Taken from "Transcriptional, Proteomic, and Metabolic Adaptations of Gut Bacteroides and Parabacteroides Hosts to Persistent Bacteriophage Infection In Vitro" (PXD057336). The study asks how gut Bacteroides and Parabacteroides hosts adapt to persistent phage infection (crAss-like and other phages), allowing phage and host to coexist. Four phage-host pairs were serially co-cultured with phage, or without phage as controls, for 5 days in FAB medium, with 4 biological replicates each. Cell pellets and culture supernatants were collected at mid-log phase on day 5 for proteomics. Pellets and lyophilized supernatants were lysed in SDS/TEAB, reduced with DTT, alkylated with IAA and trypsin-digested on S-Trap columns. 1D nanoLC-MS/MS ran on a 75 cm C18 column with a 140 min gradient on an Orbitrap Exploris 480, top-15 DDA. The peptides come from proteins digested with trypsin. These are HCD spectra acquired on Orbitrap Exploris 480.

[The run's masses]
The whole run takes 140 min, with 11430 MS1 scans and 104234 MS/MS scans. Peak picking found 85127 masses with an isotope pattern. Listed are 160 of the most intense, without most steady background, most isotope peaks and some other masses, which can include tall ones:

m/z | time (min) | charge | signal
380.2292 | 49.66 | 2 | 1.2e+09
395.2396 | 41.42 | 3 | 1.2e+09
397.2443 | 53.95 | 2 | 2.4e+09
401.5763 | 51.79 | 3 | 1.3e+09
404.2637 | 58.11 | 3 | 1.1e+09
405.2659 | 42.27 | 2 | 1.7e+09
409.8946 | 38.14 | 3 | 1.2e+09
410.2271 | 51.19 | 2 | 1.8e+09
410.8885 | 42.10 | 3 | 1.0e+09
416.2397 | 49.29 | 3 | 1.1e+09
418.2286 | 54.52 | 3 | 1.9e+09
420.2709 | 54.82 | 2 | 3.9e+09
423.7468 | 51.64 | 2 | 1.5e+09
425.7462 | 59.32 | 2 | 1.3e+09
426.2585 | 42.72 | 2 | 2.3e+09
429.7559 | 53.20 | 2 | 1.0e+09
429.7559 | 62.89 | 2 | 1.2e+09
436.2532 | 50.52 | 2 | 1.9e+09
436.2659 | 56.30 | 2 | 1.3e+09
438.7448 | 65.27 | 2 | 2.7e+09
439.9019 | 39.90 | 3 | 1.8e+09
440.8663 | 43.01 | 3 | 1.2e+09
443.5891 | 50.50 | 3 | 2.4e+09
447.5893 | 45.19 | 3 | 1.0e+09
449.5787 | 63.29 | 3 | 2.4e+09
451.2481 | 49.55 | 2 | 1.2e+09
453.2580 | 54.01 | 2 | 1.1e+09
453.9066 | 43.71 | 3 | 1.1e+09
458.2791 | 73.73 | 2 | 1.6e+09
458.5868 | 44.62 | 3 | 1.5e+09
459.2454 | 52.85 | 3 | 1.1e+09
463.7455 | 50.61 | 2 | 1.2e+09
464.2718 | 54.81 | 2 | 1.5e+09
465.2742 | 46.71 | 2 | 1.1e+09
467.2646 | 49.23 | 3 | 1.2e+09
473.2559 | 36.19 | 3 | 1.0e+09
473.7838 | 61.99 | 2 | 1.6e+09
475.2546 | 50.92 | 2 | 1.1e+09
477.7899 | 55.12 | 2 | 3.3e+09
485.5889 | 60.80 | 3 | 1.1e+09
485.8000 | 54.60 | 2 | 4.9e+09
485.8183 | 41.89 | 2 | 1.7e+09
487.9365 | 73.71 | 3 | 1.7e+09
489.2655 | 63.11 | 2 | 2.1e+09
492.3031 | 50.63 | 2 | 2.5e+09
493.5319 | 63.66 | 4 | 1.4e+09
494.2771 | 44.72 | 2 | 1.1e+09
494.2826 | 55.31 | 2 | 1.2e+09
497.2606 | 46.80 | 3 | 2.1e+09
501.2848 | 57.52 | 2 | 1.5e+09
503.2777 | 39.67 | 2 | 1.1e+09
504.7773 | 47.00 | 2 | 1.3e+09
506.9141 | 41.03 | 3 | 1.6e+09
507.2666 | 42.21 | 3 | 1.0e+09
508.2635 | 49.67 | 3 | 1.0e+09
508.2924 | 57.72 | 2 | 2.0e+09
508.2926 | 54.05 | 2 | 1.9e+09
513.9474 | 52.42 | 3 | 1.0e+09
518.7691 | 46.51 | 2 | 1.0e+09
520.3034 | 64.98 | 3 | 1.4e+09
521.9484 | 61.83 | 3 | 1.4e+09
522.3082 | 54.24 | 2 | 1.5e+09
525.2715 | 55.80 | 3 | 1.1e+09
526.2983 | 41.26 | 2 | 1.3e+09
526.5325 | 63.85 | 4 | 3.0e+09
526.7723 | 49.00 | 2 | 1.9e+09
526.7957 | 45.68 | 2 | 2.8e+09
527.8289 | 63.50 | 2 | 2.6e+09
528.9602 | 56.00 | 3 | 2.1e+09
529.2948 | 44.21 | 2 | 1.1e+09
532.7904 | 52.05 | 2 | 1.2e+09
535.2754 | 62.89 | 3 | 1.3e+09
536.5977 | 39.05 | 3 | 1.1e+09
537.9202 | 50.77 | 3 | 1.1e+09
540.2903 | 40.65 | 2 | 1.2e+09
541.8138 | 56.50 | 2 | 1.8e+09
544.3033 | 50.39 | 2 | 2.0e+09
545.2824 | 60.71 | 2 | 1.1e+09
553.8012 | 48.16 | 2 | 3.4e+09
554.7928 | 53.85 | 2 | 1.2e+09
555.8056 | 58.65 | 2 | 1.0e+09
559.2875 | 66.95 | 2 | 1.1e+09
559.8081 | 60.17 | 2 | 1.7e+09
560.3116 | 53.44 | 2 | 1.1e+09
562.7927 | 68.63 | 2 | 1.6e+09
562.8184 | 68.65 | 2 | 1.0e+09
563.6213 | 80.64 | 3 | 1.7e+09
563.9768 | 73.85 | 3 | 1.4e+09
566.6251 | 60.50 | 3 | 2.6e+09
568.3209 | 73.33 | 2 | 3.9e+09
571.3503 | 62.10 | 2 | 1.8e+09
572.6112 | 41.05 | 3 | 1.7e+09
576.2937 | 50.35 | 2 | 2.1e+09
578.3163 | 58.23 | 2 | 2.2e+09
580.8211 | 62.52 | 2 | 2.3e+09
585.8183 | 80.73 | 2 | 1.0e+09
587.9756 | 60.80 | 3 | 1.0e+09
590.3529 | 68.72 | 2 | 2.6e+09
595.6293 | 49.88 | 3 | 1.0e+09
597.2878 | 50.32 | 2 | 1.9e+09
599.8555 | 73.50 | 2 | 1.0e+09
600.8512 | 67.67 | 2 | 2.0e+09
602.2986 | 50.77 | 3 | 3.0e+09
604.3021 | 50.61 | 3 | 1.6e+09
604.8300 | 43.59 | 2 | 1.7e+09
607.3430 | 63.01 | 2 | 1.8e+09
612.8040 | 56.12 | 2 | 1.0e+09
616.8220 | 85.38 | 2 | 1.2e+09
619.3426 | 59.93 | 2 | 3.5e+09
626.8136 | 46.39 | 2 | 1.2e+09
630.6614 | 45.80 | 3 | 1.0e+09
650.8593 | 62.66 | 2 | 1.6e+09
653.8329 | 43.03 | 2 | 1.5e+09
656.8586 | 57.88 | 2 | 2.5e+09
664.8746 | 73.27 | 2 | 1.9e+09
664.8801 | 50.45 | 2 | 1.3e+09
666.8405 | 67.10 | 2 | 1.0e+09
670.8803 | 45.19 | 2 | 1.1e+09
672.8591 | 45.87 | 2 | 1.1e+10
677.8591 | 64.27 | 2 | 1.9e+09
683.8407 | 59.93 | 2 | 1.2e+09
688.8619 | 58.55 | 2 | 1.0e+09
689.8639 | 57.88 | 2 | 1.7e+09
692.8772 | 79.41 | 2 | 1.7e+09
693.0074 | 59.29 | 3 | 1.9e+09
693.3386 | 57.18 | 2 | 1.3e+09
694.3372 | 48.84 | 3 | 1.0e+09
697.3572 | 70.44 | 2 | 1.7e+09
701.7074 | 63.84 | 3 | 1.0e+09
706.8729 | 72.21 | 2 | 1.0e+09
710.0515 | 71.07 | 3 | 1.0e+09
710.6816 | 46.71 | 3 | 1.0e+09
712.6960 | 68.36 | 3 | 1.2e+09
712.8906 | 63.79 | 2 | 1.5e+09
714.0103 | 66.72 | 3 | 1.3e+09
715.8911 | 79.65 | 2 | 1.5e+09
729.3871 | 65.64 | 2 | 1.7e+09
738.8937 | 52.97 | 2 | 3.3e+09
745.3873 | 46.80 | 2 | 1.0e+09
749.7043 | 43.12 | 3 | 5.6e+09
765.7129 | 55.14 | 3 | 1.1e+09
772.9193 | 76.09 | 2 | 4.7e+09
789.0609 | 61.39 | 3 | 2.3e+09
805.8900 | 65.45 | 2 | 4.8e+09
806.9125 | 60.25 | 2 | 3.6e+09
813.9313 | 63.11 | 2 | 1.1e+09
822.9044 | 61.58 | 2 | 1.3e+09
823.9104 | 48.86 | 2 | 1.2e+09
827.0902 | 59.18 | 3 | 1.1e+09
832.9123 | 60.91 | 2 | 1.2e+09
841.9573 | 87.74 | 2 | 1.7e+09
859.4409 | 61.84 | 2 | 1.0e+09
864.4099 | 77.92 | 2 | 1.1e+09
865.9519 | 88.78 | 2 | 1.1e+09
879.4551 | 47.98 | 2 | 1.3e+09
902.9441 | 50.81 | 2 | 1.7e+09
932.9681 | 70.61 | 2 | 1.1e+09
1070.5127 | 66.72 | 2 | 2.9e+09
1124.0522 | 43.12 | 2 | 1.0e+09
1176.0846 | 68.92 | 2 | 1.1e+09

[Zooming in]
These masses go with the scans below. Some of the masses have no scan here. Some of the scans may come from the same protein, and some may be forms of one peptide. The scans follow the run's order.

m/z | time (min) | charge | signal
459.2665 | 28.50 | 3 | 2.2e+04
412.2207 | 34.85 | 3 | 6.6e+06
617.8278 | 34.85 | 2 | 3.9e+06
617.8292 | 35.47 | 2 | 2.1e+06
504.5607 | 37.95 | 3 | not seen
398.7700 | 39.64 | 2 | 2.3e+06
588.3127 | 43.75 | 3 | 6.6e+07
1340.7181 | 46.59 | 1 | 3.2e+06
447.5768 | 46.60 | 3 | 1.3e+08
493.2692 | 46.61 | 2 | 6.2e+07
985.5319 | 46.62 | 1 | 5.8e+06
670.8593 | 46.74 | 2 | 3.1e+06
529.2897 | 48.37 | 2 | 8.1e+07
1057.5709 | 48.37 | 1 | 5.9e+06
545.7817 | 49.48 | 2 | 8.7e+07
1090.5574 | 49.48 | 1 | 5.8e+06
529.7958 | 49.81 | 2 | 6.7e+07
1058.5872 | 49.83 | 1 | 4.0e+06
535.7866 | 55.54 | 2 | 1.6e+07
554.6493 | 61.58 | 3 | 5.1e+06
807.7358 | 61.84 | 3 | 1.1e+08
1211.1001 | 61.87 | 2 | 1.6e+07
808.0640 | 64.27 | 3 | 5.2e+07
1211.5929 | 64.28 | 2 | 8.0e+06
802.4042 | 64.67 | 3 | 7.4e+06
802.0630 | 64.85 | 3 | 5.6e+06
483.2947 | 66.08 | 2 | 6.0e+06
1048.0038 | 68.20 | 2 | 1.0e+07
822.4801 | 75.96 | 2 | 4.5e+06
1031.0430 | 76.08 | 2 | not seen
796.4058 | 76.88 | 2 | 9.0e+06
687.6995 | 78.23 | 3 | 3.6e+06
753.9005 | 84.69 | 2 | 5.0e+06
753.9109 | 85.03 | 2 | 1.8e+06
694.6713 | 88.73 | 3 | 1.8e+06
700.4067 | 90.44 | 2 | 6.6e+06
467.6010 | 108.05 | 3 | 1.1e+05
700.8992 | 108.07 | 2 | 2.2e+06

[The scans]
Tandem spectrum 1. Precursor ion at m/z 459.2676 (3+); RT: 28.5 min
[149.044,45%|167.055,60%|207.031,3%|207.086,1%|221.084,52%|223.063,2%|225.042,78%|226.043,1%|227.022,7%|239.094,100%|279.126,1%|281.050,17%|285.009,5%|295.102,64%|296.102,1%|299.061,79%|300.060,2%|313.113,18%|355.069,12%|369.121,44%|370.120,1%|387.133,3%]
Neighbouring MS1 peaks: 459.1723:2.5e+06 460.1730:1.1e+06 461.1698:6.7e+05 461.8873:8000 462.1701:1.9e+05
Candidate: [Acetyl]-MTAMRTVLIGIK
Reliability: 30%
Other possibilities: MTAMRTVLIGIK[Acetyl] (5%)
Annotation (top candidate): none

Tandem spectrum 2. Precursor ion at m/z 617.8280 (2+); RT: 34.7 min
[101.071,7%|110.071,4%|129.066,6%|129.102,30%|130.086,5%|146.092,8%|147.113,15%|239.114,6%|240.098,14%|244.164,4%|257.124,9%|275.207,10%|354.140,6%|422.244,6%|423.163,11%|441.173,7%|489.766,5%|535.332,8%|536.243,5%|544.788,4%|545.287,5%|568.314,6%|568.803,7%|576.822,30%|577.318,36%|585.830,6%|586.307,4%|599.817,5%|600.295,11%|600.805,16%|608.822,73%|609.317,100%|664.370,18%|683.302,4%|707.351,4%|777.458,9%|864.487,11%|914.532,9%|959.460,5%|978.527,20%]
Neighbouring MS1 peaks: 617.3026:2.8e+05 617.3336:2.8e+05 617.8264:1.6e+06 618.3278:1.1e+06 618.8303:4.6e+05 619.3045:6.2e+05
Candidate: QQNSIELM[Oxidation]KK
Reliability: 99%
Annotation:
  609.32 parent-NH3++
  608.82 parent-H2O++
  129.10 y1-H2O
  978.53 y8
  664.37 y5
  147.11 y1
  240.10 b2-NH3
  864.49 y7
  275.21 y2
  777.46 y6
  257.12 b2
  914.53 y8-CH4SO
  535.33 y4
  441.17 b4-NH3
  101.07 a1
  354.14 b3-NH3
  422.24 y3
  585.83 parent-CH4SO++
  239.11 b2-H2O
  489.77 y8++
  130.09 y1-NH3
  545.29 y9-NH3++
  544.79 y9-H2O++
  683.30 b6-NH3

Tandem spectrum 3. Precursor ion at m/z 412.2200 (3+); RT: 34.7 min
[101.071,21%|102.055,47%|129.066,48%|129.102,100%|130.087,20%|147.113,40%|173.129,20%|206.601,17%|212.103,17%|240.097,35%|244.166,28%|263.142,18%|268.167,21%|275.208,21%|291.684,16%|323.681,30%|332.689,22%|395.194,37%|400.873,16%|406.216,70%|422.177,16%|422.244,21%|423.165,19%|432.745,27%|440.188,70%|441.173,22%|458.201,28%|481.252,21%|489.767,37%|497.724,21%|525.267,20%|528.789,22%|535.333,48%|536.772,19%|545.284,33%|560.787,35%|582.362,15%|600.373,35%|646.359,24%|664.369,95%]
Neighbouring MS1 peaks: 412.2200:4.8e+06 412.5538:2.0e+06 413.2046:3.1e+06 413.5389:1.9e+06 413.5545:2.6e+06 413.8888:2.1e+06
Same neutral mass as scan 2, in a different charge state and at about the same time. Shared peaks include that scan's y1, y2, y3, y4, y5 and y8++.
Candidate: QQNSIELM[Oxidation]KK
Reliability: 99%
Annotation:
  129.10 y1-H2O
  664.37 y5
  440.19 b4-H2O
  406.22 parent-H2O+++
  535.33 y4
  102.06 immonium E
  147.11 y1
  489.77 y8++
  240.10 b2-NH3
  600.37 y5-CH4SO
  545.28 y9-NH3++
  323.68 y5-H2O++
  458.20 b4
  432.75 y7++
  646.36 y5-H2O
  441.17 b4-NH3
  332.69 y5++
  268.17 y4++
  422.24 y3
  481.25 y8-NH3++
  101.07 a1
  275.21 y2
  130.09 y1-NH3

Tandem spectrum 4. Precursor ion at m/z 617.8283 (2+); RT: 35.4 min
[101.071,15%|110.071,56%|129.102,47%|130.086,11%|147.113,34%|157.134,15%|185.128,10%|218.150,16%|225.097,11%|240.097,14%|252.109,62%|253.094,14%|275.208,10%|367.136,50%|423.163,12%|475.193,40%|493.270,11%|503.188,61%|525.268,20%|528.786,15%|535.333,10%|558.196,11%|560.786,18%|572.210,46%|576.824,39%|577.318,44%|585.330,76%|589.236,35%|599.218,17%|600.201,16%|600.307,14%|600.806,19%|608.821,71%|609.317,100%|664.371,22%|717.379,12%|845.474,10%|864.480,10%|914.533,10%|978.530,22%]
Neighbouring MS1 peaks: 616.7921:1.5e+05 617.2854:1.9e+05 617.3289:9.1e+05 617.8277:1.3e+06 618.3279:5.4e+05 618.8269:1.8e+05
Same precursor as scan 2. Shared peaks include scan 2's y1, y2, y4, y5, y7 and y8.
Candidate: QQNSIELM[Oxidation]KK
Reliability: 99%
Annotation:
  609.32 parent-NH3++
  608.82 parent-H2O++
  129.10 y1-H2O
  147.11 y1
  664.37 y5
  978.53 y8
  101.07 a1
  240.10 b2-NH3
  130.09 y1-NH3
  864.48 y7
  914.53 y8-CH4SO
  535.33 y4
  275.21 y2

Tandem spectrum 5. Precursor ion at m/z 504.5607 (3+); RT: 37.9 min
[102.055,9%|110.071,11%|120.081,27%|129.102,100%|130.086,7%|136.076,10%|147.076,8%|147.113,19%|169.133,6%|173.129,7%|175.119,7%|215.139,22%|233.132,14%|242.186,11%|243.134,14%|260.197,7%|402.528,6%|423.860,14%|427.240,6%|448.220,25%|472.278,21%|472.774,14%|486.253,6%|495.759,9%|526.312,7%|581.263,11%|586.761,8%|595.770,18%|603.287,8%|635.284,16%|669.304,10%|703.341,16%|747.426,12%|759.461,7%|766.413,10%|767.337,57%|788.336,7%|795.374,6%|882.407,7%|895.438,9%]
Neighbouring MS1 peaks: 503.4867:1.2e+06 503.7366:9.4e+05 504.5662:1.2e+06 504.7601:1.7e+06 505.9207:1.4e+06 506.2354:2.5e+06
Candidate: SSFGGGHSGGGGASSRF
Reliability: 90%
Annotation:
  120.08 immonium F
  595.77 y14++
  110.07 immonium H
  669.30 y15++
  586.76 y14-H2O++
  147.08 a2
  882.41 y10
  795.37 y9

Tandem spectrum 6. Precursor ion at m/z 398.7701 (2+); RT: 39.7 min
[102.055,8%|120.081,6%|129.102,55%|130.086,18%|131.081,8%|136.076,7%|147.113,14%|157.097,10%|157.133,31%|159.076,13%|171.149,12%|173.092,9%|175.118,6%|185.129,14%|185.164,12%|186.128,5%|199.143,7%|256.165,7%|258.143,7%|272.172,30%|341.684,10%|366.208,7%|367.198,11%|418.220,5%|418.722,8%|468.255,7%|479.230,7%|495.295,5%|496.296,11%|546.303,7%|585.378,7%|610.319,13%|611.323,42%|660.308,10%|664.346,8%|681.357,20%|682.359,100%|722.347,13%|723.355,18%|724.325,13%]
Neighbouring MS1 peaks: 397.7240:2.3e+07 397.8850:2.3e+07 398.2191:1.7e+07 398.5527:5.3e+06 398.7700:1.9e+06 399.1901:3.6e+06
Candidate: no confident match

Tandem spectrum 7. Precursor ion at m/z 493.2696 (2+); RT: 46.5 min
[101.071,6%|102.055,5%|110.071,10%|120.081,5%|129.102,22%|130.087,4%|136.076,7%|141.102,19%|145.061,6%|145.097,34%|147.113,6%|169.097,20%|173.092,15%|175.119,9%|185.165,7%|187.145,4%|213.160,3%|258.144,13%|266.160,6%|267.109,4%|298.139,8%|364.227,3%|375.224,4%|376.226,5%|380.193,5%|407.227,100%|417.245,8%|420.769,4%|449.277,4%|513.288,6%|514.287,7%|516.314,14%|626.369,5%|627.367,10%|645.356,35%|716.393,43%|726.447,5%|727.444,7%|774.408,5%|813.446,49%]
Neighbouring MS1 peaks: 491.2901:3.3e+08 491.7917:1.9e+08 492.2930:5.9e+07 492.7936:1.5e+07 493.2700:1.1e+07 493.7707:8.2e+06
Candidate: TAPAEVLER
Reliability: 99%
Annotation:
  407.23 y7++
  813.45 y7
  716.39 y6
  645.36 y5
  145.10 a2
  169.10 internal AP
  141.10 internal AP-CO
  173.09 b2
  516.31 y4
  175.12 y1
  298.14 internal PAE
  417.25 y3
  185.17 internal VL-CO
  102.06 immonium E
  213.16 internal VL

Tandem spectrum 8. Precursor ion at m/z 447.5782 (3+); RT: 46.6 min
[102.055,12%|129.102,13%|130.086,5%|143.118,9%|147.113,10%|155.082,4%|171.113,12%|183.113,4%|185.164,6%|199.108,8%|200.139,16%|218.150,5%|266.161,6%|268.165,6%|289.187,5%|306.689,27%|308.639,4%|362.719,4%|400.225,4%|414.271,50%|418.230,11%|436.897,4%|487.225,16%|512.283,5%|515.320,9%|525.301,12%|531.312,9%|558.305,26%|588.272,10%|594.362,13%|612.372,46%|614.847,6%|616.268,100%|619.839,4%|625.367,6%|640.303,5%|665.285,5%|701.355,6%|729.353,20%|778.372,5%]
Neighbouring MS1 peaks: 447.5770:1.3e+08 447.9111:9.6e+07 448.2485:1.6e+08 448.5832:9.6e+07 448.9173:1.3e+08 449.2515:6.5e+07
Candidate: NRSEELPTPGLK
Reliability: 99%
Annotation:
  616.27 b5
  414.27 y4
  612.37 y6
  306.69 y6++
  729.35 b6
  487.23 b4
  594.36 y6-H2O
  129.10 y1-H2O
  171.11 internal GL
  102.06 immonium E
  588.27 a5
  147.11 y1
  515.32 y5
  143.12 internal GL-CO
  199.11 internal PT
  701.36 a6
  268.17 internal PGL
  130.09 y1-NH3
  155.08 internal PG
  308.64 b5++

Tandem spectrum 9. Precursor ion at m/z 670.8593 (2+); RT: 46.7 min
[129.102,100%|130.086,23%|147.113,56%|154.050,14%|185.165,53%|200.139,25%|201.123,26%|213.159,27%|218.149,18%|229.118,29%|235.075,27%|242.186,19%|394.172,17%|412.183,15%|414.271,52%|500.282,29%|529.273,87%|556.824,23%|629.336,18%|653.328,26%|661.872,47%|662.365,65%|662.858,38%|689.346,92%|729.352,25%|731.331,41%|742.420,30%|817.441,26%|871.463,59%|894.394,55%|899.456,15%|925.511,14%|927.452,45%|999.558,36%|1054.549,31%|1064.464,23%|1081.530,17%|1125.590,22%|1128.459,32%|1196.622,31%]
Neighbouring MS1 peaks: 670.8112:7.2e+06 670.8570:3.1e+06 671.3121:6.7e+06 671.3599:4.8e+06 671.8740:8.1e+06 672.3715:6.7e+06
The same neutral mass as scan 8, at another charge and at about the same time. Recurring here: scan 8's b6, y1 and y4.
Candidate: NRSEELPTPGLK
Reliability: 90%
Annotation:
  129.10 y1-H2O
  147.11 y1
  414.27 y4
  927.45 b8
  729.35 b6
  130.09 y1-NH3
  242.19 y2-H2O
  1081.53 b10
  899.46 a8
Probably mixed in: VLSM[Oxidation]YSDPEQR (2+, m/z 670.81): b2 213.16, y4 529.27, y6 731.33, y7 894.39, y9 1128.46

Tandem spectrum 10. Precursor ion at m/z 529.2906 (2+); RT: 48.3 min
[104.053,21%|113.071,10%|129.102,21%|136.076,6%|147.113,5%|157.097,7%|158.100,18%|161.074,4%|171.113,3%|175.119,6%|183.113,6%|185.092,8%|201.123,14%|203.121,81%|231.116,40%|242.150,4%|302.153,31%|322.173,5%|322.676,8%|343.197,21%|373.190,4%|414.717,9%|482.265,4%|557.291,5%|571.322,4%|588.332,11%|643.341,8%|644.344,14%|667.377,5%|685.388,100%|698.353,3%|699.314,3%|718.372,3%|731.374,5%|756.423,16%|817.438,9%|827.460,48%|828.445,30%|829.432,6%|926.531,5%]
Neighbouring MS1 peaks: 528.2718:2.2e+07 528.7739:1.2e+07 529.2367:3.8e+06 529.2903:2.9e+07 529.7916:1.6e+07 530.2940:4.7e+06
Candidate: MVAAPPSSIGK
Reliability: 99%
Annotation:
  685.39 y7
  203.12 a2
  827.46 y9
  231.12 b2
  302.15 b3
  104.05 immonium M
  343.20 y7++
  129.10 y1-H2O
  756.42 y8
  201.12 internal SI
  588.33 y6
  185.09 internal PS
  157.10 internal PS-CO
  183.11 internal SI-H2O
  147.11 y1
  926.53 y10
  667.38 y7-H2O
  373.19 b4
  242.15 internal VAA
  171.11 internal VA

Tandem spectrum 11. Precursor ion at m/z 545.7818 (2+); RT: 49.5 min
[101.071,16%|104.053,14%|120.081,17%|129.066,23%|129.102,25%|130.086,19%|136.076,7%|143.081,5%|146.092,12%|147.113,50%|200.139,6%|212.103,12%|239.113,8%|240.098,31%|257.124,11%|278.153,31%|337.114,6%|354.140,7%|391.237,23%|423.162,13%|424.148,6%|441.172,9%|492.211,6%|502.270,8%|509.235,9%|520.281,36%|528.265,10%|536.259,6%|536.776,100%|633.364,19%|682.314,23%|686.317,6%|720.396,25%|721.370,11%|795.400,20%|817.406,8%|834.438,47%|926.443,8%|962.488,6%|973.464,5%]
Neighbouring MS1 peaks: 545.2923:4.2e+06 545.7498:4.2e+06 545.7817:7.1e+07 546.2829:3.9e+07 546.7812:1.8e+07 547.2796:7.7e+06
Against scan 3, the neutral mass is about 144.09 Da lighter. Recurring here: that scan's y1. Moved by the same mass: that scan's y3 to 278.15 (y2 here), y4 to 391.24 (y3 here), y5 to 520.28 (y4 here).
Candidate: QQNSIELMK
Reliability: 99%
Annotation:
  536.78 parent-H2O++
  147.11 y1
  834.44 y7
  520.28 y4
  278.15 y2
  240.10 b2-NH3
  720.40 y6
  129.10 y1-H2O
  682.31 b6-H2O
  391.24 y3
  795.40 b7-H2O
  130.09 y1-NH3
  633.36 y5
  101.07 a1
  104.05 immonium M
  257.12 b2
  441.17 b4-NH3
  502.27 y4-H2O
  817.41 y7-NH3
  239.11 b2-H2O
  926.44 b8-H2O
  354.14 b3-NH3
  962.49 y8

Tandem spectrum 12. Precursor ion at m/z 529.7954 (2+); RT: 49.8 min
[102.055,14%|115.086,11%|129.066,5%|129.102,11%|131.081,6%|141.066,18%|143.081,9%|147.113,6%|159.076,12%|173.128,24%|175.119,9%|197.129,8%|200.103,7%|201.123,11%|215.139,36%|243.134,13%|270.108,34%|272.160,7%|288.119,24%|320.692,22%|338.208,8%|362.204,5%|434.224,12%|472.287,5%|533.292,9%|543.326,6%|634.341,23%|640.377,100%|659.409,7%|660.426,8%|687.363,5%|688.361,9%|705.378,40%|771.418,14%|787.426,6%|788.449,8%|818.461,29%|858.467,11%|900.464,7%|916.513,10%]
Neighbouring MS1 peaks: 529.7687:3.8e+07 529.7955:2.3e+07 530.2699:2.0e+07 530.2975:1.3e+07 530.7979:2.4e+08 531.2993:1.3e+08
Candidate: AAGAEALLTNK
Reliability: 90%
Annotation:
  102.06 immonium E
  771.42 y7-NH3
  129.10 y1-H2O
  115.09 a2
  916.51 y9
  143.08 b2
  788.45 y7
  200.10 b3
  659.41 y6
  147.11 y1
  362.20 y3
Probably mixed in: GTEMPASPIR (2+, m/z 529.77): b2 159.08, y1 175.12, b3 288.12, y4 472.29, y5 543.33, y6 640.38, y8 900.46

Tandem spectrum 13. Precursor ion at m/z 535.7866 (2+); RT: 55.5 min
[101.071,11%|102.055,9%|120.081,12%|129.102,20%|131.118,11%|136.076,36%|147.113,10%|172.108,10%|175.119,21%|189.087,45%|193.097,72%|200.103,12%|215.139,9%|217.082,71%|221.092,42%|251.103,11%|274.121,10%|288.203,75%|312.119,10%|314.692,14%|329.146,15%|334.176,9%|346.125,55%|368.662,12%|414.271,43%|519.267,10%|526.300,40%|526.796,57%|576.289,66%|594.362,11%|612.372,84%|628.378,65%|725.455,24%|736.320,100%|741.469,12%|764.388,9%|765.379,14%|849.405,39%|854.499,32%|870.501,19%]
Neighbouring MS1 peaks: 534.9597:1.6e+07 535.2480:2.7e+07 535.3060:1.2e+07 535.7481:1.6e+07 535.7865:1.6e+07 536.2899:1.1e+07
Relative to scan 8, the neutral mass is about 270.15 Da lighter. The peaks in common include that scan's y1, y4 and y6.
Candidate: SEELPTPGLK
Reliability: 90%
Annotation:
  612.37 y6
  217.08 b2
  346.13 b3
  189.09 a2
  414.27 y4
  854.50 y8
  725.46 y7
  129.10 y1-H2O
  594.36 y6-H2O
  147.11 y1
  102.06 immonium E
Probably mixed in: GYLC[Carbamidomethyl]GSAWR (2+, m/z 535.24): y1 175.12, b2 221.09, b3 334.18, y4 519.27, y5 576.29, y6 736.32, y7 849.41

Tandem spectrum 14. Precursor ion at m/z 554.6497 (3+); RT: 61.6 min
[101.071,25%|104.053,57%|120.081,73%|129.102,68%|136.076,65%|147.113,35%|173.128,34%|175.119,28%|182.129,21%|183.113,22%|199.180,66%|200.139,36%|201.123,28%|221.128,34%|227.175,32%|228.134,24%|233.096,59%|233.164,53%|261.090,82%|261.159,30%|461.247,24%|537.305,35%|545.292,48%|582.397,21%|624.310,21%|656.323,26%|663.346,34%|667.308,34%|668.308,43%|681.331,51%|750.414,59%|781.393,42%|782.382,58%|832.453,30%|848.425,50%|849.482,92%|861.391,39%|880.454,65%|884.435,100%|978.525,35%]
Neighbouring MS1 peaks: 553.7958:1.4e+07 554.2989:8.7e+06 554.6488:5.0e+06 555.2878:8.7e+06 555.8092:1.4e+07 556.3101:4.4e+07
Candidate: KIGIIGLGQTGYNTAR
Reliability: 90%
Annotation:
  136.08 immonium Y
  782.38 y7
  681.33 y6
  175.12 y1
  101.07 immonium Q
  461.25 y4
  582.40 b6
  624.31 y5
Probably mixed in: MEVNVYNIK (2+, m/z 555.29): y1 147.11, b2 261.09, y4 537.31, y6 750.41, y7 849.48, y8 978.53

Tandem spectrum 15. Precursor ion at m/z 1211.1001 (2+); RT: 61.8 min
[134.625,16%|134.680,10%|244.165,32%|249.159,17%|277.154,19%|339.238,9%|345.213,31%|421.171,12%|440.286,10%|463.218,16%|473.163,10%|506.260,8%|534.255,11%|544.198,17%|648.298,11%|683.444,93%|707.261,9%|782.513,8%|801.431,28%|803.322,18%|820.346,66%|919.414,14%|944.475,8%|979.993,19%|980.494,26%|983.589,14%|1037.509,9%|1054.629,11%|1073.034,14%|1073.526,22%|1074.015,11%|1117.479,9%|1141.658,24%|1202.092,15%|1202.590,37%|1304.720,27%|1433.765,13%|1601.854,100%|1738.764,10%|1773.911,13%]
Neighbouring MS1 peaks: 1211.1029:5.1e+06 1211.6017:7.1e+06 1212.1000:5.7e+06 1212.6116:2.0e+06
Candidate: IYADANGDPAEYSASNVPLKTPK
Reliability: 99%
Annotation:
  1601.85 y15
  683.44 y6
  820.35 b8
  1202.59 parent-NH3++
  244.17 y2
  345.21 y3
  801.43 y15++
  1304.72 y12
  980.49 y19++ M+1
  1141.66 y11
  277.15 b2
  979.99 y19++
  803.32 b8-NH3
  249.16 a2
  463.22 b4
  1202.09 parent-H2O++
  1073.03 y21++
  983.59 y9
  1433.77 y13
  1773.91 y17
  421.17 internal YADA
  1054.63 y10
  648.30 b6
  534.26 b5
  1738.76 b17
  440.29 internal PLKT
  339.24 internal PLK
  1117.48 b11
  1037.51 y20++
  944.48 y18++
  782.51 y7
  506.26 a5

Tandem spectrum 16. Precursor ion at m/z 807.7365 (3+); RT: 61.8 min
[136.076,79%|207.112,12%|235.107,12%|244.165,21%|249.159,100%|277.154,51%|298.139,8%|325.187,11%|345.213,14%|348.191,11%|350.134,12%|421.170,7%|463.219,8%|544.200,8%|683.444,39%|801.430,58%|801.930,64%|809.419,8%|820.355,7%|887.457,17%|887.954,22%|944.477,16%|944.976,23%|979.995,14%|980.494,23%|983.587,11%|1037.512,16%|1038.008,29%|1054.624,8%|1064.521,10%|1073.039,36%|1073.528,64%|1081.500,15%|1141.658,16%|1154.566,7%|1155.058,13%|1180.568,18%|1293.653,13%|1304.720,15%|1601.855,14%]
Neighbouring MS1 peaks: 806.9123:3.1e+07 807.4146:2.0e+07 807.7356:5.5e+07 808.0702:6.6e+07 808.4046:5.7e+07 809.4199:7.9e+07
The same neutral mass as scan 15, at another charge and at about the same time. The peaks in common include scan 15's y11, y12, y15, y15++, y18++, y19++, y20++ and y21++.
Candidate: IYADANGDPAEYSASNVPLKTPK
Reliability: 99%
Annotation:
  249.16 a2
  136.08 immonium Y
  801.93 y15++ M+1
  801.43 y15++
  277.15 b2
  683.44 y6
  1073.04 y21++
  1038.01 y20++ M+1
  944.98 y18++ M+1
  980.49 y19++ M+1
  887.95 y17++ M+1
  244.17 y2
  887.46 y17++
  944.48 y18++
  1037.51 y20++
  1141.66 y11
  1304.72 y12
  980.00 y19++
  1601.86 y15
  345.21 y3
  1155.06 y22++ M+1
  235.11 internal YA
  350.13 internal YAD
  207.11 internal YA-CO
  983.59 y9
  348.19 b3
  1064.52 y21-NH3++
  298.14 internal PAE
  463.22 b4
  1054.62 y10
  421.17 internal YADA
  820.36 b8
  1154.57 y22++

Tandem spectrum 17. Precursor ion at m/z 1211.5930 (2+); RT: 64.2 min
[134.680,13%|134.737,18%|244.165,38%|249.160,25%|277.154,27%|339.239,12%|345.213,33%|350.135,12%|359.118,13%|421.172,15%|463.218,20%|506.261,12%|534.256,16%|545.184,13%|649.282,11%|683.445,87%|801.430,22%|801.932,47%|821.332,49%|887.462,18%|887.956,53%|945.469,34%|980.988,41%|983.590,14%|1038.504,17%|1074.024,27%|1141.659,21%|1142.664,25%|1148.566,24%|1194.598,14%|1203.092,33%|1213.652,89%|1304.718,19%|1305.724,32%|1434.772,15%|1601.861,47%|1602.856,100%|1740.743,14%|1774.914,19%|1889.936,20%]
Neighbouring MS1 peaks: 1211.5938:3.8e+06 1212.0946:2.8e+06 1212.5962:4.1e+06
Compared with scan 16, this peptide measures about 0.98 Da heavier. The peaks in common include scan 16's y3, y6, y9, y11, y12, y15, y15++ and y17++. Moved by the same mass: that scan's b8 to 821.33.
Candidate: IYADAN[Deamidated]GDPAEYSASNVPLKTPK
Reliability: 99%
Annotation:
  683.45 y6
  821.33 b8
  1601.86 y15
  244.17 y2
  345.21 y3
  277.15 b2
  249.16 a2
  1142.66 y11 M+1
  801.43 y15++
  1141.66 y11
  463.22 b4
  1304.72 y12
  887.46 y17++
  534.26 b5
  421.17 internal YADA
  983.59 y9
  359.12 internal DAN[Deamidated]G
  350.14 internal YAD
  506.26 a5
  339.24 internal PLK
  649.28 b6

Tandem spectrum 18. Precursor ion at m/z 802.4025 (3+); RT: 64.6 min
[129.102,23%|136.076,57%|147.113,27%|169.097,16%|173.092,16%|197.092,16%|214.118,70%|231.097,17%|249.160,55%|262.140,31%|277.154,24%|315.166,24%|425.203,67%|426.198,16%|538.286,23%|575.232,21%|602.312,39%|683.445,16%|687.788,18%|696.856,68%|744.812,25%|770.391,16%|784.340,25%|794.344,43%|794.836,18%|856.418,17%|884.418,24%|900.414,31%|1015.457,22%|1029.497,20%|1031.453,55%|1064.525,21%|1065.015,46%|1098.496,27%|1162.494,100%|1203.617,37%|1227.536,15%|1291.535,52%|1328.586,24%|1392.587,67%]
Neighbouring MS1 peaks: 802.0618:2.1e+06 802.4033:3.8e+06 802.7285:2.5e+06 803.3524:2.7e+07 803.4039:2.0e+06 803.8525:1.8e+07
Candidate: IYADANGDPAEYAASNVPLKTPK
Reliability: 60%
Annotation:
  136.08 immonium Y
  249.16 a2
  1065.02 y21++
  147.11 y1
  277.15 b2
  129.10 y1-H2O
  1029.50 y20++
  683.45 y6
Probably mixed in: VNTEMM[Oxidation]NTMIYDK (2+, m/z 803.35): b2 214.12, y2 262.14, b3 315.17, y3 425.20, y4 538.29, y7 884.42, y8 1031.45, y9 1162.49, y10 1291.54, y11 1392.59

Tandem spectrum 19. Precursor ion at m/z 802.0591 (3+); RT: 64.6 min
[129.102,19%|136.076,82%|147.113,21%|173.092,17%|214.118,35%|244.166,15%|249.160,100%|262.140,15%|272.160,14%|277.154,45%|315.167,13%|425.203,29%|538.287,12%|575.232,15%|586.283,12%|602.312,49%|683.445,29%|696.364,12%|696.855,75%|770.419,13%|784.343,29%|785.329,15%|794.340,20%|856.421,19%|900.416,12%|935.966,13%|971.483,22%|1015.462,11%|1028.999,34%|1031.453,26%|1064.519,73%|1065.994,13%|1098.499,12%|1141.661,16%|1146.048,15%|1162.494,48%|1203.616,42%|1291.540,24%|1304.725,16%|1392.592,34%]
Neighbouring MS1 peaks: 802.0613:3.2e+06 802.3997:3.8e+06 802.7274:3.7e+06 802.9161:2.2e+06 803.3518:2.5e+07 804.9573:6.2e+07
Candidate: IYADAN[Ammonia-loss]GDPAEYSASNVPLKTPK
Reliability: 35%
Annotation:
  249.16 a2
  136.08 immonium Y
  1064.52 y21++
  277.15 b2
  214.12 internal NV
  1029.00 y20++
  683.45 y6
  971.48 y19++
  147.11 y1
  129.10 y1-H2O
  1141.66 y11
  1304.73 y12
  1146.05 y22++
  244.17 y2
  935.97 y18++

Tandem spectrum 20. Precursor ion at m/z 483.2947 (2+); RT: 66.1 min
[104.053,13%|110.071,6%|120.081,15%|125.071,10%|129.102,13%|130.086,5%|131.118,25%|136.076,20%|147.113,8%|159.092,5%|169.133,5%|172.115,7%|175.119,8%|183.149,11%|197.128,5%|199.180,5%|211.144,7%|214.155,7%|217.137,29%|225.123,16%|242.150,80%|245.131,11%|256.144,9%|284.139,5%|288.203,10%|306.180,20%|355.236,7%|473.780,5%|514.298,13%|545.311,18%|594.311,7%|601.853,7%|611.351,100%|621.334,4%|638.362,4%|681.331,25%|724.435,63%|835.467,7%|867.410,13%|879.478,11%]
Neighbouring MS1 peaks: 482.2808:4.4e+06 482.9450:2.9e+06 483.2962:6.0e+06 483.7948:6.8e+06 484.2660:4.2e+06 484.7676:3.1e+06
Candidate: LQLPPEIR
Reliability: 98%
Annotation:
  611.35 y5
  242.15 b2
  724.44 y6
  306.18 y5++
  225.12 b2-NH3
  514.30 y4
  183.15 internal LP-CO
  288.20 y2
  175.12 y1
  835.47 y7-NH3
  211.14 internal LP
  214.16 a2
  355.24 b3

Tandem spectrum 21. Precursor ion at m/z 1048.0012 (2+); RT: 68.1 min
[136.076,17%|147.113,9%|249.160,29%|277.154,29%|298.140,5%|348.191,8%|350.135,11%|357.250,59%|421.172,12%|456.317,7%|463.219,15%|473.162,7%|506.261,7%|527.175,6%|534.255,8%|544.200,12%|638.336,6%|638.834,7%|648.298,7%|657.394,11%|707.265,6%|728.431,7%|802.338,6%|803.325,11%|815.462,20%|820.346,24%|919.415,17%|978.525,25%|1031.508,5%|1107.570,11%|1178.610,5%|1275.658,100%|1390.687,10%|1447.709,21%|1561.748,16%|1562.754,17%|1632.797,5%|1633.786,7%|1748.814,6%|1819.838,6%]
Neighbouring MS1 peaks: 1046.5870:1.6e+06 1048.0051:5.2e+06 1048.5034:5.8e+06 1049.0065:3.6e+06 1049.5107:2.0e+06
Relative to scan 15, the neutral mass is about 326.20 Da lighter. Recurring here: scan 15's b2, b4, b5, b6 and b8. Moved by the same mass: that scan's y6 to 357.25 (y3 here), y7 to 456.32 (y4 here), y9 to 657.39 (y6 here), y10 to 728.43 (y7 here), y11 to 815.46 (y8 here).
Candidate: IYADANGDPAEYSASNVPLK
Reliability: 99%
Annotation:
  1275.66 y12
  357.25 y3
  277.15 b2
  249.16 a2
  978.53 y9
  820.35 b8
  1447.71 y14
  815.46 y8
  1562.75 y15 M+1
  136.08 immonium Y
  1561.75 y15
  463.22 b4
  421.17 internal YADA
  350.14 internal YAD
  657.39 y6
  1107.57 y10
  803.33 b8-NH3
  1390.69 y13
  147.11 y1
  348.19 b3
  534.26 b5
  728.43 y7
  506.26 a5
  638.83 y12++ M+1
  456.32 y4
  648.30 b6
  638.34 y12++
  802.34 b8-H2O
  1632.80 y16
  1178.61 y11
  298.14 internal PAE

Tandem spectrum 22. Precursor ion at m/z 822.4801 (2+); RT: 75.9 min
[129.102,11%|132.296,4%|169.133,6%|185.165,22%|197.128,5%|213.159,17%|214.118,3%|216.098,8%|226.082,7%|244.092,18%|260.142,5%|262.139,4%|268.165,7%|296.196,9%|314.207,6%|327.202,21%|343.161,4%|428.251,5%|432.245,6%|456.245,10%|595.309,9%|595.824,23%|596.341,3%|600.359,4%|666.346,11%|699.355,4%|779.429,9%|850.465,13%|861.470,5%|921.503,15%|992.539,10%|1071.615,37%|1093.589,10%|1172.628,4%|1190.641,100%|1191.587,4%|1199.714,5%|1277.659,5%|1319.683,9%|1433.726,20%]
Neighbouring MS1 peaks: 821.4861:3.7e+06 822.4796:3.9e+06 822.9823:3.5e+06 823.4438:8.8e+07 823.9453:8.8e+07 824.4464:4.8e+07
Candidate: LSLMKPTSIIINTGR
Reliability: 55%
Other possibilities: LSLMKPTSILINTGR (5%)
Annotation (top candidate):
  1071.62 y10
  296.20 b3-H2O
  314.21 b3
  428.25 y8-H2O++
  1199.71 y11
  600.36 y11++
Probably mixed in: IVNEPTAAALAYGLDK (2+, m/z 823.44): b2 213.16, y2 262.14, b3 327.20, y4 432.25, b4 456.25, y5 595.31, y6 666.35, y7 779.43, y8 850.47, y9 921.50, y10 992.54, y11 1093.59, y12 1190.64, y13 1319.68, y14 1433.73

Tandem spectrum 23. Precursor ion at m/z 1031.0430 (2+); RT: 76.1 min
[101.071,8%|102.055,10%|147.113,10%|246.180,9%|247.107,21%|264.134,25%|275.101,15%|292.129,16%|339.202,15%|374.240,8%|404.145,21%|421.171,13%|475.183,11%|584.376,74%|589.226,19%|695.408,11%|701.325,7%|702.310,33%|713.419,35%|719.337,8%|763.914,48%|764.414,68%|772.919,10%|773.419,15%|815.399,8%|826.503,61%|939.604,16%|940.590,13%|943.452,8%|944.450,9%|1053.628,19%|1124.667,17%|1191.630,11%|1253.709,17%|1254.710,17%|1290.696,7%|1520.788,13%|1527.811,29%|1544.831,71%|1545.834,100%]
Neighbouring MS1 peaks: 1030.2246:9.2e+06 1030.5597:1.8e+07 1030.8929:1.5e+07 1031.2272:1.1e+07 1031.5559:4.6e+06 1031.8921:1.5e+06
Candidate: IAAGEVTEVNAMTRPFLNK
Reliability: 90%
Annotation:
  1520.79 y13
  1191.63 y10
  102.06 immonium E
  147.11 y1
  374.24 y3
  1290.70 y11

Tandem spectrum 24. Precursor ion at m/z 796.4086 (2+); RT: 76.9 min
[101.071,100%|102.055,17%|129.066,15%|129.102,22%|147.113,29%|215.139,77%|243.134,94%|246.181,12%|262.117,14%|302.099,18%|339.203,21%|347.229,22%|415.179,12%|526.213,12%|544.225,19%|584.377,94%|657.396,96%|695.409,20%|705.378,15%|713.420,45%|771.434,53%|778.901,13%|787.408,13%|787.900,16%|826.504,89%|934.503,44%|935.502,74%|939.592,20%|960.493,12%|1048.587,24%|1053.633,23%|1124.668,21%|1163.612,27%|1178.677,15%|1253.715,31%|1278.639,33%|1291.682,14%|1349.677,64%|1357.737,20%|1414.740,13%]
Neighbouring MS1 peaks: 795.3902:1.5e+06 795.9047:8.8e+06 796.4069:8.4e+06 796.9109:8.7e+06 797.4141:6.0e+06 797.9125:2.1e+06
Candidate: LEADDLYNPGGVSLK picked at isotope +1
Reliability: 99%
Annotation:
  657.40 y7
  243.13 b2
  215.14 a2
  935.50 y9 M+1
  771.43 y8
  934.50 y9
  147.11 y1
  129.10 y1-H2O
  347.23 y3
  544.23 b5
  302.10 internal ADD
  102.06 immonium E
  526.21 b5-H2O

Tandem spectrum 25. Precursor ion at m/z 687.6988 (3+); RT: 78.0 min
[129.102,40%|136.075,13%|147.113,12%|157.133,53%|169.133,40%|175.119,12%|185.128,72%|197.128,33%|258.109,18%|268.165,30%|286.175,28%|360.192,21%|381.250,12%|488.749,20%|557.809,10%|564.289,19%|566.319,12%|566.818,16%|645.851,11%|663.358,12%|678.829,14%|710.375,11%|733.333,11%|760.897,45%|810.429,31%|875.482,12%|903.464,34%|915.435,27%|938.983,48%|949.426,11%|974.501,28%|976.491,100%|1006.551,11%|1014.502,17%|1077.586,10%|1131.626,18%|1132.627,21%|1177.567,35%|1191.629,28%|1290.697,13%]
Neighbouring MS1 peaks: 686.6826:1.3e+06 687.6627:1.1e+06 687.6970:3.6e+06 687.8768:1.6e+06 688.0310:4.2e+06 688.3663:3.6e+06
The same neutral mass as scan 23, in a different charge state, but 2 min later. Recurring here: scan 23's y1, y10 and y11.
Candidate: IAAGEVTEVNAMTRPFLNK
Reliability: 99%
Annotation:
  185.13 b2
  157.13 a2
  938.98 y17++
  760.90 y13++
  129.10 y1-H2O
  903.46 y16++
  810.43 y14++
  974.50 y18++
  1191.63 y10
  258.11 internal AGE
  1290.70 y11
  147.11 y1
  1006.55 y8
  710.38 y12++
  645.85 y11++
  1077.59 y9

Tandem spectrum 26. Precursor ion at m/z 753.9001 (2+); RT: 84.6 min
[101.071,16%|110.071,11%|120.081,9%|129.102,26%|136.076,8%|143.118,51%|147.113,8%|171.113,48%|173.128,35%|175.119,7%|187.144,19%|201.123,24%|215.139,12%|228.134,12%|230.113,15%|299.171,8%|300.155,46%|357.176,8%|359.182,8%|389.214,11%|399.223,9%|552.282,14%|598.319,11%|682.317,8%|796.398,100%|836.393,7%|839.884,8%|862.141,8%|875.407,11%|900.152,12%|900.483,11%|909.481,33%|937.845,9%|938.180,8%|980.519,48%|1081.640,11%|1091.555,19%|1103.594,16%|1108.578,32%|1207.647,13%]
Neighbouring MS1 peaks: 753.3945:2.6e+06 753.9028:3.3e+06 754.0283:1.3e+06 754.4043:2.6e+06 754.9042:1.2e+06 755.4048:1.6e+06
Candidate: GIEVQALPFYAGNK
Reliability: 99%
Annotation:
  796.40 y7
  143.12 a2
  980.52 y9
  171.11 b2
  300.16 b3
  909.48 y8
  1108.58 y10
  129.10 y1-H2O
  1091.56 y10-NH3
  101.07 immonium Q
  552.28 y5
  1207.65 y11
  228.13 internal VQ
  598.32 b6
  389.21 y4
  399.22 b4
  120.08 immonium F
  357.18 internal EVQ
  299.17 internal VQA
  147.11 y1
  682.32 y6-NH3
  136.08 immonium Y

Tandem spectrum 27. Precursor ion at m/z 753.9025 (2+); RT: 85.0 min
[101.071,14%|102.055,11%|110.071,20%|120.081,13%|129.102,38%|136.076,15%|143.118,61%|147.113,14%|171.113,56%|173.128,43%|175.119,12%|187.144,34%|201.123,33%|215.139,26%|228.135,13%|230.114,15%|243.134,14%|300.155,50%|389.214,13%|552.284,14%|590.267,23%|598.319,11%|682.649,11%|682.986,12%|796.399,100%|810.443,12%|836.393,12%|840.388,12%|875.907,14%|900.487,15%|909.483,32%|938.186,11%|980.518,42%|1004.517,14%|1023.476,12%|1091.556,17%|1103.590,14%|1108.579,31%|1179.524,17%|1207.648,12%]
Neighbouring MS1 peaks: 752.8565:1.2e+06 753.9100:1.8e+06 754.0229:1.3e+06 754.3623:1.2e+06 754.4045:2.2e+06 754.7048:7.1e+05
The same precursor as scan 26 and at about the same time. Recurring here: scan 26's b6, y1, y4, y7, y8, y9, y10 and y11.
Candidate: GIEVQALPFYAGNK
Reliability: 99%
Annotation:
  796.40 y7
  143.12 a2
  171.11 b2
  300.16 b3
  980.52 y9
  129.10 y1-H2O
  909.48 y8
  1108.58 y10
  215.14 internal IE-CO
  1091.56 y10-NH3
  136.08 immonium Y
  101.07 immonium Q
  147.11 y1
  243.13 internal IE
  120.08 immonium F
  389.21 y4
  228.14 internal VQ
  1207.65 y11
  102.06 immonium E
  598.32 b6

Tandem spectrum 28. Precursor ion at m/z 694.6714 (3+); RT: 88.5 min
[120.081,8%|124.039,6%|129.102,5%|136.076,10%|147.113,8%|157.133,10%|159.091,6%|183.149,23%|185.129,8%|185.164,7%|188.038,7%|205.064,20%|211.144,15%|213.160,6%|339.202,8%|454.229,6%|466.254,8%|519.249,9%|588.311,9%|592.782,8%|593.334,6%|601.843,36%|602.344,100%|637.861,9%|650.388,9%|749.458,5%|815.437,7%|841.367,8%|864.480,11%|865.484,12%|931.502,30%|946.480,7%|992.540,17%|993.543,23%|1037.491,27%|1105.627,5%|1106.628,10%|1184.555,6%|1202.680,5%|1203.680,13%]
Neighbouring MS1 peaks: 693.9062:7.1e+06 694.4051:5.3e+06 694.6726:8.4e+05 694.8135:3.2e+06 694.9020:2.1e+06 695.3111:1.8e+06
Candidate: AEADKTVEQYMNLIDNAR picked at isotope +1
Reliability: 60%
Annotation:
  136.08 immonium Y
  588.31 y5
  946.48 y8
  815.44 y7
Probably mixed in: LAPLQDVGLGYIK (2+, m/z 693.90): y1 147.11, b2 185.13, y6 650.39, y7 749.46, y8 864.48, y9 992.54, y10 1105.63, y11 1202.68

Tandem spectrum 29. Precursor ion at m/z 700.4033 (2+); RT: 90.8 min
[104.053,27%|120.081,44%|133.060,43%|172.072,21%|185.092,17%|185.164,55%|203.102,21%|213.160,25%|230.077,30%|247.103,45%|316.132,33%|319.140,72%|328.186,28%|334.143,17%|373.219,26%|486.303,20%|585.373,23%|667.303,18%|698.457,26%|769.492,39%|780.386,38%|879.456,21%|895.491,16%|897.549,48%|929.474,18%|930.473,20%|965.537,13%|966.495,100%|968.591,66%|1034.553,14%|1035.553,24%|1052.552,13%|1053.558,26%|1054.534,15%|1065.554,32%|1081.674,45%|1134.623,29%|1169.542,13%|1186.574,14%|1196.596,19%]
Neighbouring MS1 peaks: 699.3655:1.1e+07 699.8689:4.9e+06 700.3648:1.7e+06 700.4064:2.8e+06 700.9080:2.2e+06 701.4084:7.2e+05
Candidate: NGFLAQAIVLPTR
Reliability: 99%
Annotation:
  319.14 b3
  968.59 y9
  897.55 y8
  1081.67 y10
  120.08 immonium F
  769.49 y7
  698.46 y6
  373.22 y3
  585.37 y5
  172.07 b2
  486.30 y4

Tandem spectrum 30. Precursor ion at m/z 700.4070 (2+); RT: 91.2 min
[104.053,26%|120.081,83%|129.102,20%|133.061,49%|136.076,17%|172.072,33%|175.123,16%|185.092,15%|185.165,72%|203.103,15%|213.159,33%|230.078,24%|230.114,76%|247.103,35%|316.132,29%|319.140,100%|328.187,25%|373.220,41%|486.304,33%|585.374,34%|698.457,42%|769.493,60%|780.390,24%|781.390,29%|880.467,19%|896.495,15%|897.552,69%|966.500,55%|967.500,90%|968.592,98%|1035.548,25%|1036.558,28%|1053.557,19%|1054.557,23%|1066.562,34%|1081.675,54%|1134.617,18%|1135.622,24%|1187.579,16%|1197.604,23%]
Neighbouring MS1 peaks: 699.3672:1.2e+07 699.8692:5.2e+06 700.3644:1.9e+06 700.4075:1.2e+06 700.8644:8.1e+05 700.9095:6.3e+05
The same precursor as scan 29 and at about the same time. Shared peaks include scan 29's y3, y4, y5, y6, y7, y8, y9 and y10.
Candidate: NGFLAQAIVLPTR
Reliability: 99%
Annotation:
  319.14 b3
  968.59 y9
  120.08 immonium F
  185.17 internal IV-CO
  897.55 y8
  769.49 y7
  1081.68 y10
  698.46 y6
  373.22 y3
  585.37 y5
  486.30 y4
  213.16 internal IV
  172.07 b2
  896.50 b9-H2O

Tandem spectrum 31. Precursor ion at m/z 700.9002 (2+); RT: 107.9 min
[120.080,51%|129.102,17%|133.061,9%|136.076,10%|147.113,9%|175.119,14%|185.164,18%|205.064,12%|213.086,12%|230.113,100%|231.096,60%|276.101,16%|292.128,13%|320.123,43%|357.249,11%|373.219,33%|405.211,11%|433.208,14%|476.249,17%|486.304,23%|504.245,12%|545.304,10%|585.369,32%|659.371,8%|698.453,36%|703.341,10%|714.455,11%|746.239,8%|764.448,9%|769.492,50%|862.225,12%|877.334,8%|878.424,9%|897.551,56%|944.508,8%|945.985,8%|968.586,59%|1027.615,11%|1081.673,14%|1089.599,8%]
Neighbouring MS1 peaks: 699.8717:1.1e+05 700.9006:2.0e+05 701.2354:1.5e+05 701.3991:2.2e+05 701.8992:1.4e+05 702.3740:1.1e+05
Against scan 30, the neutral mass is about 0.99 Da heavier. Recurring here: scan 30's y3, y4, y5, y6, y7, y8, y9 and y10. Moved by the same mass: that scan's b3 to 320.12.
Candidate: N[Deamidated]GFLAQAIVLPTR
Reliability: 98%
Annotation:
  968.59 y9
  897.55 y8
  120.08 immonium F
  769.49 y7
  320.12 b3
  698.45 y6
  373.22 y3
  585.37 y5
  486.30 y4
  476.25 a5
  433.21 b4
  175.12 y1
  1081.67 y10
  292.13 a3
  504.25 b5
  405.21 a4
  703.34 b7

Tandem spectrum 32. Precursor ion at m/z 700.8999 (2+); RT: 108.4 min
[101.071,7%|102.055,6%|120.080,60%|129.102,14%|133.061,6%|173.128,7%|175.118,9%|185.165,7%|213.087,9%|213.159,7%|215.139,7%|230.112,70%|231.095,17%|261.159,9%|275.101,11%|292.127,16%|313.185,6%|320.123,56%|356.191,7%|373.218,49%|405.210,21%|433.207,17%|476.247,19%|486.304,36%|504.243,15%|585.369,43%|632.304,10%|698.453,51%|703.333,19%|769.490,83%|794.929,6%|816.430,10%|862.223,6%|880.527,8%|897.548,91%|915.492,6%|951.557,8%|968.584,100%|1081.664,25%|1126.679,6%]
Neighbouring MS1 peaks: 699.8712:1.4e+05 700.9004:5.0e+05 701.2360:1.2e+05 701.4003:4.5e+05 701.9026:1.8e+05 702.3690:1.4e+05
The same precursor as scan 31 and at about the same time. Recurring here: scan 31's y3, y4, y5, y6, y7, y8, y9 and y10.
Candidate: N[Deamidated]GFLAQAIVLPTR
Reliability: 98%
Annotation:
  968.58 y9
  897.55 y8
  769.49 y7
  120.08 immonium F
  320.12 b3
  698.45 y6
  373.22 y3
  585.37 y5
  486.30 y4
  1081.66 y10
  405.21 a4
  476.25 a5
  703.33 b7
  433.21 b4
  292.13 a3
  504.24 b5
  632.30 b6
  261.16 internal FL
  175.12 y1
  951.56 y9-NH3
  880.53 y8-NH3
  101.07 immonium Q
  213.16 internal IV
  185.17 internal IV-CO
  356.19 y3-NH3
  313.19 internal LAQ
  915.49 b9

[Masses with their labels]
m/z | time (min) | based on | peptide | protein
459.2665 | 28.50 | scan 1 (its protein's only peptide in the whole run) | [Acetyl]-MTAMRTVLIGIK (only a guess) | Acyltransferase (A0A412XRE2), if the peptide is right (rests on one peptide)
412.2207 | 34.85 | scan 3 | QQNSIELM[Oxidation]KK | Dipeptidyl-peptidase (A0A4V1YV67)
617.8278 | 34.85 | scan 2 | QQNSIELM[Oxidation]KK | Dipeptidyl-peptidase (A0A4V1YV67)
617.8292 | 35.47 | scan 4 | QQNSIELM[Oxidation]KK | Dipeptidyl-peptidase (A0A4V1YV67)
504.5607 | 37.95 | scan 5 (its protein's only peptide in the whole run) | SSFGGGHSGGGGASSRF | TPM domain-containing protein (A0A3E4KWG6) (rests on one peptide)
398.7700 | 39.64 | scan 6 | unlabelled | -
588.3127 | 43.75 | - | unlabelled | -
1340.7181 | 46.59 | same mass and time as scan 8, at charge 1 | NRSEELPTPGLK | Dipeptidyl-peptidase (A0A4V1YV67)
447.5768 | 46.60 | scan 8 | NRSEELPTPGLK | Dipeptidyl-peptidase (A0A4V1YV67)
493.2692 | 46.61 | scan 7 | TAPAEVLER | D-2-hydroxyacid dehydrogenase (A0AAQ0LL61)
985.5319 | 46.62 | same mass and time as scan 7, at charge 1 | TAPAEVLER | D-2-hydroxyacid dehydrogenase (A0AAQ0LL61)
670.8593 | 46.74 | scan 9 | NRSEELPTPGLK | Dipeptidyl-peptidase (A0A4V1YV67)
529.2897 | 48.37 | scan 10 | MVAAPPSSIGK | Dipeptidyl-peptidase (A0A4V1YV67)
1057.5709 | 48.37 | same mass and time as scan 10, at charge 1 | MVAAPPSSIGK | Dipeptidyl-peptidase (A0A4V1YV67)
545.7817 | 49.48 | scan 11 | QQNSIELMK | Dipeptidyl-peptidase (A0A4V1YV67)
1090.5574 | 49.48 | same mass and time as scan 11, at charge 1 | QQNSIELMK | Dipeptidyl-peptidase (A0A4V1YV67)
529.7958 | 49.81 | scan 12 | AAGAEALLTNK | D-2-hydroxyacid dehydrogenase (A0AAQ0LL61)
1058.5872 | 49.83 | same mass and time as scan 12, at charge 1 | AAGAEALLTNK | D-2-hydroxyacid dehydrogenase (A0AAQ0LL61)
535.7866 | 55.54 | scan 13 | SEELPTPGLK | Dipeptidyl-peptidase (A0A4V1YV67)
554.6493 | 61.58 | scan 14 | KIGIIGLGQTGYNTAR | D-2-hydroxyacid dehydrogenase (A0AAQ0LL61)
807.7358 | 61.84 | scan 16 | IYADANGDPAEYSASNVPLKTPK | Dipeptidyl-peptidase (A0A4V1YV67)
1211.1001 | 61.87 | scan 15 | IYADANGDPAEYSASNVPLKTPK | Dipeptidyl-peptidase (A0A4V1YV67)
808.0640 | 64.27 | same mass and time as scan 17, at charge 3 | IYADAN[Deamidated]GDPAEYSASNVPLKTPK | Dipeptidyl-peptidase (A0A4V1YV67)
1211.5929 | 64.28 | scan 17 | IYADAN[Deamidated]GDPAEYSASNVPLKTPK | Dipeptidyl-peptidase (A0A4V1YV67)
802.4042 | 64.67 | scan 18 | IYADANGDPAEYAASNVPLKTPK (uncertain) | a variant or close relative of Dipeptidyl-peptidase (A0A4V1YV67), if the peptide is right
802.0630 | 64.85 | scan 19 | IYADAN[Ammonia-loss]GDPAEYSASNVPLKTPK (only a guess) | Dipeptidyl-peptidase (A0A4V1YV67), if the peptide is right
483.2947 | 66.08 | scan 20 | LQLPPEIR | D-2-hydroxyacid dehydrogenase (A0AAQ0LL61)
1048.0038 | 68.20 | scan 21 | IYADANGDPAEYSASNVPLK | Dipeptidyl-peptidase (A0A4V1YV67)
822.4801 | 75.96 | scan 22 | LSLMKPTSIIINTGR (uncertain) | D-2-hydroxyacid dehydrogenase (A0AAQ0LL61), if the peptide is right
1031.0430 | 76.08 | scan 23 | IAAGEVTEVNAMTRPFLNK | Dipeptidyl-peptidase (A0A4V1YV67)
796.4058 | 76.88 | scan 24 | LEADDLYNPGGVSLK picked at isotope +1 | Dipeptidyl-peptidase (A0A4V1YV67)
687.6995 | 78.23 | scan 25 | IAAGEVTEVNAMTRPFLNK | Dipeptidyl-peptidase (A0A4V1YV67)
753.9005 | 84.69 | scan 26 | GIEVQALPFYAGNK | Dipeptidyl-peptidase (A0A4V1YV67)
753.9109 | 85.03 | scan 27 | GIEVQALPFYAGNK | Dipeptidyl-peptidase (A0A4V1YV67)
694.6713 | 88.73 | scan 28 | AEADKTVEQYMNLIDNAR picked at isotope +1 (uncertain) | CAP-Gly protein (A0AAQ0RU75), if the peptide is right
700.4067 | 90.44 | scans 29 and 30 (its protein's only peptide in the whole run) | NGFLAQAIVLPTR | Fimbrillin family protein (A0A415AQZ4) (rests on one peptide)
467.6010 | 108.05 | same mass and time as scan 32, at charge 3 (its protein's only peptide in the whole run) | N[Deamidated]GFLAQAIVLPTR | Fimbrillin family protein (A0A415AQZ4) (rests on one peptide)
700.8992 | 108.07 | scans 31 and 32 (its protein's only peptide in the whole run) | N[Deamidated]GFLAQAIVLPTR | Fimbrillin family protein (A0A415AQZ4) (rests on one peptide)

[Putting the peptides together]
- Scans 2, 3, 4, 8, 9, 10, 11, 13, 15, 16, 17, 21, 23, 24, 25, 26 and 27: 10 peptides of Dipeptidyl-peptidase (EAJ06_15495, A0A4V1YV67, Bacteroides intestinalis). These scans cover residues 9-18, 23-37, 88-99, 117-135, 151-164, 178-188 and 210-232 of its 695 residues. Scans 18 and 19 may belong here too.
- Scans 7, 12, 14 and 20: 4 peptides of D-2-hydroxyacid dehydrogenase (DWX27_20920, A0AAQ0LL61, Bacteroides intestinalis). These scans cover residues 33-52, 149-164 and 182-189 of its 317 residues. Scan 22 may belong here too.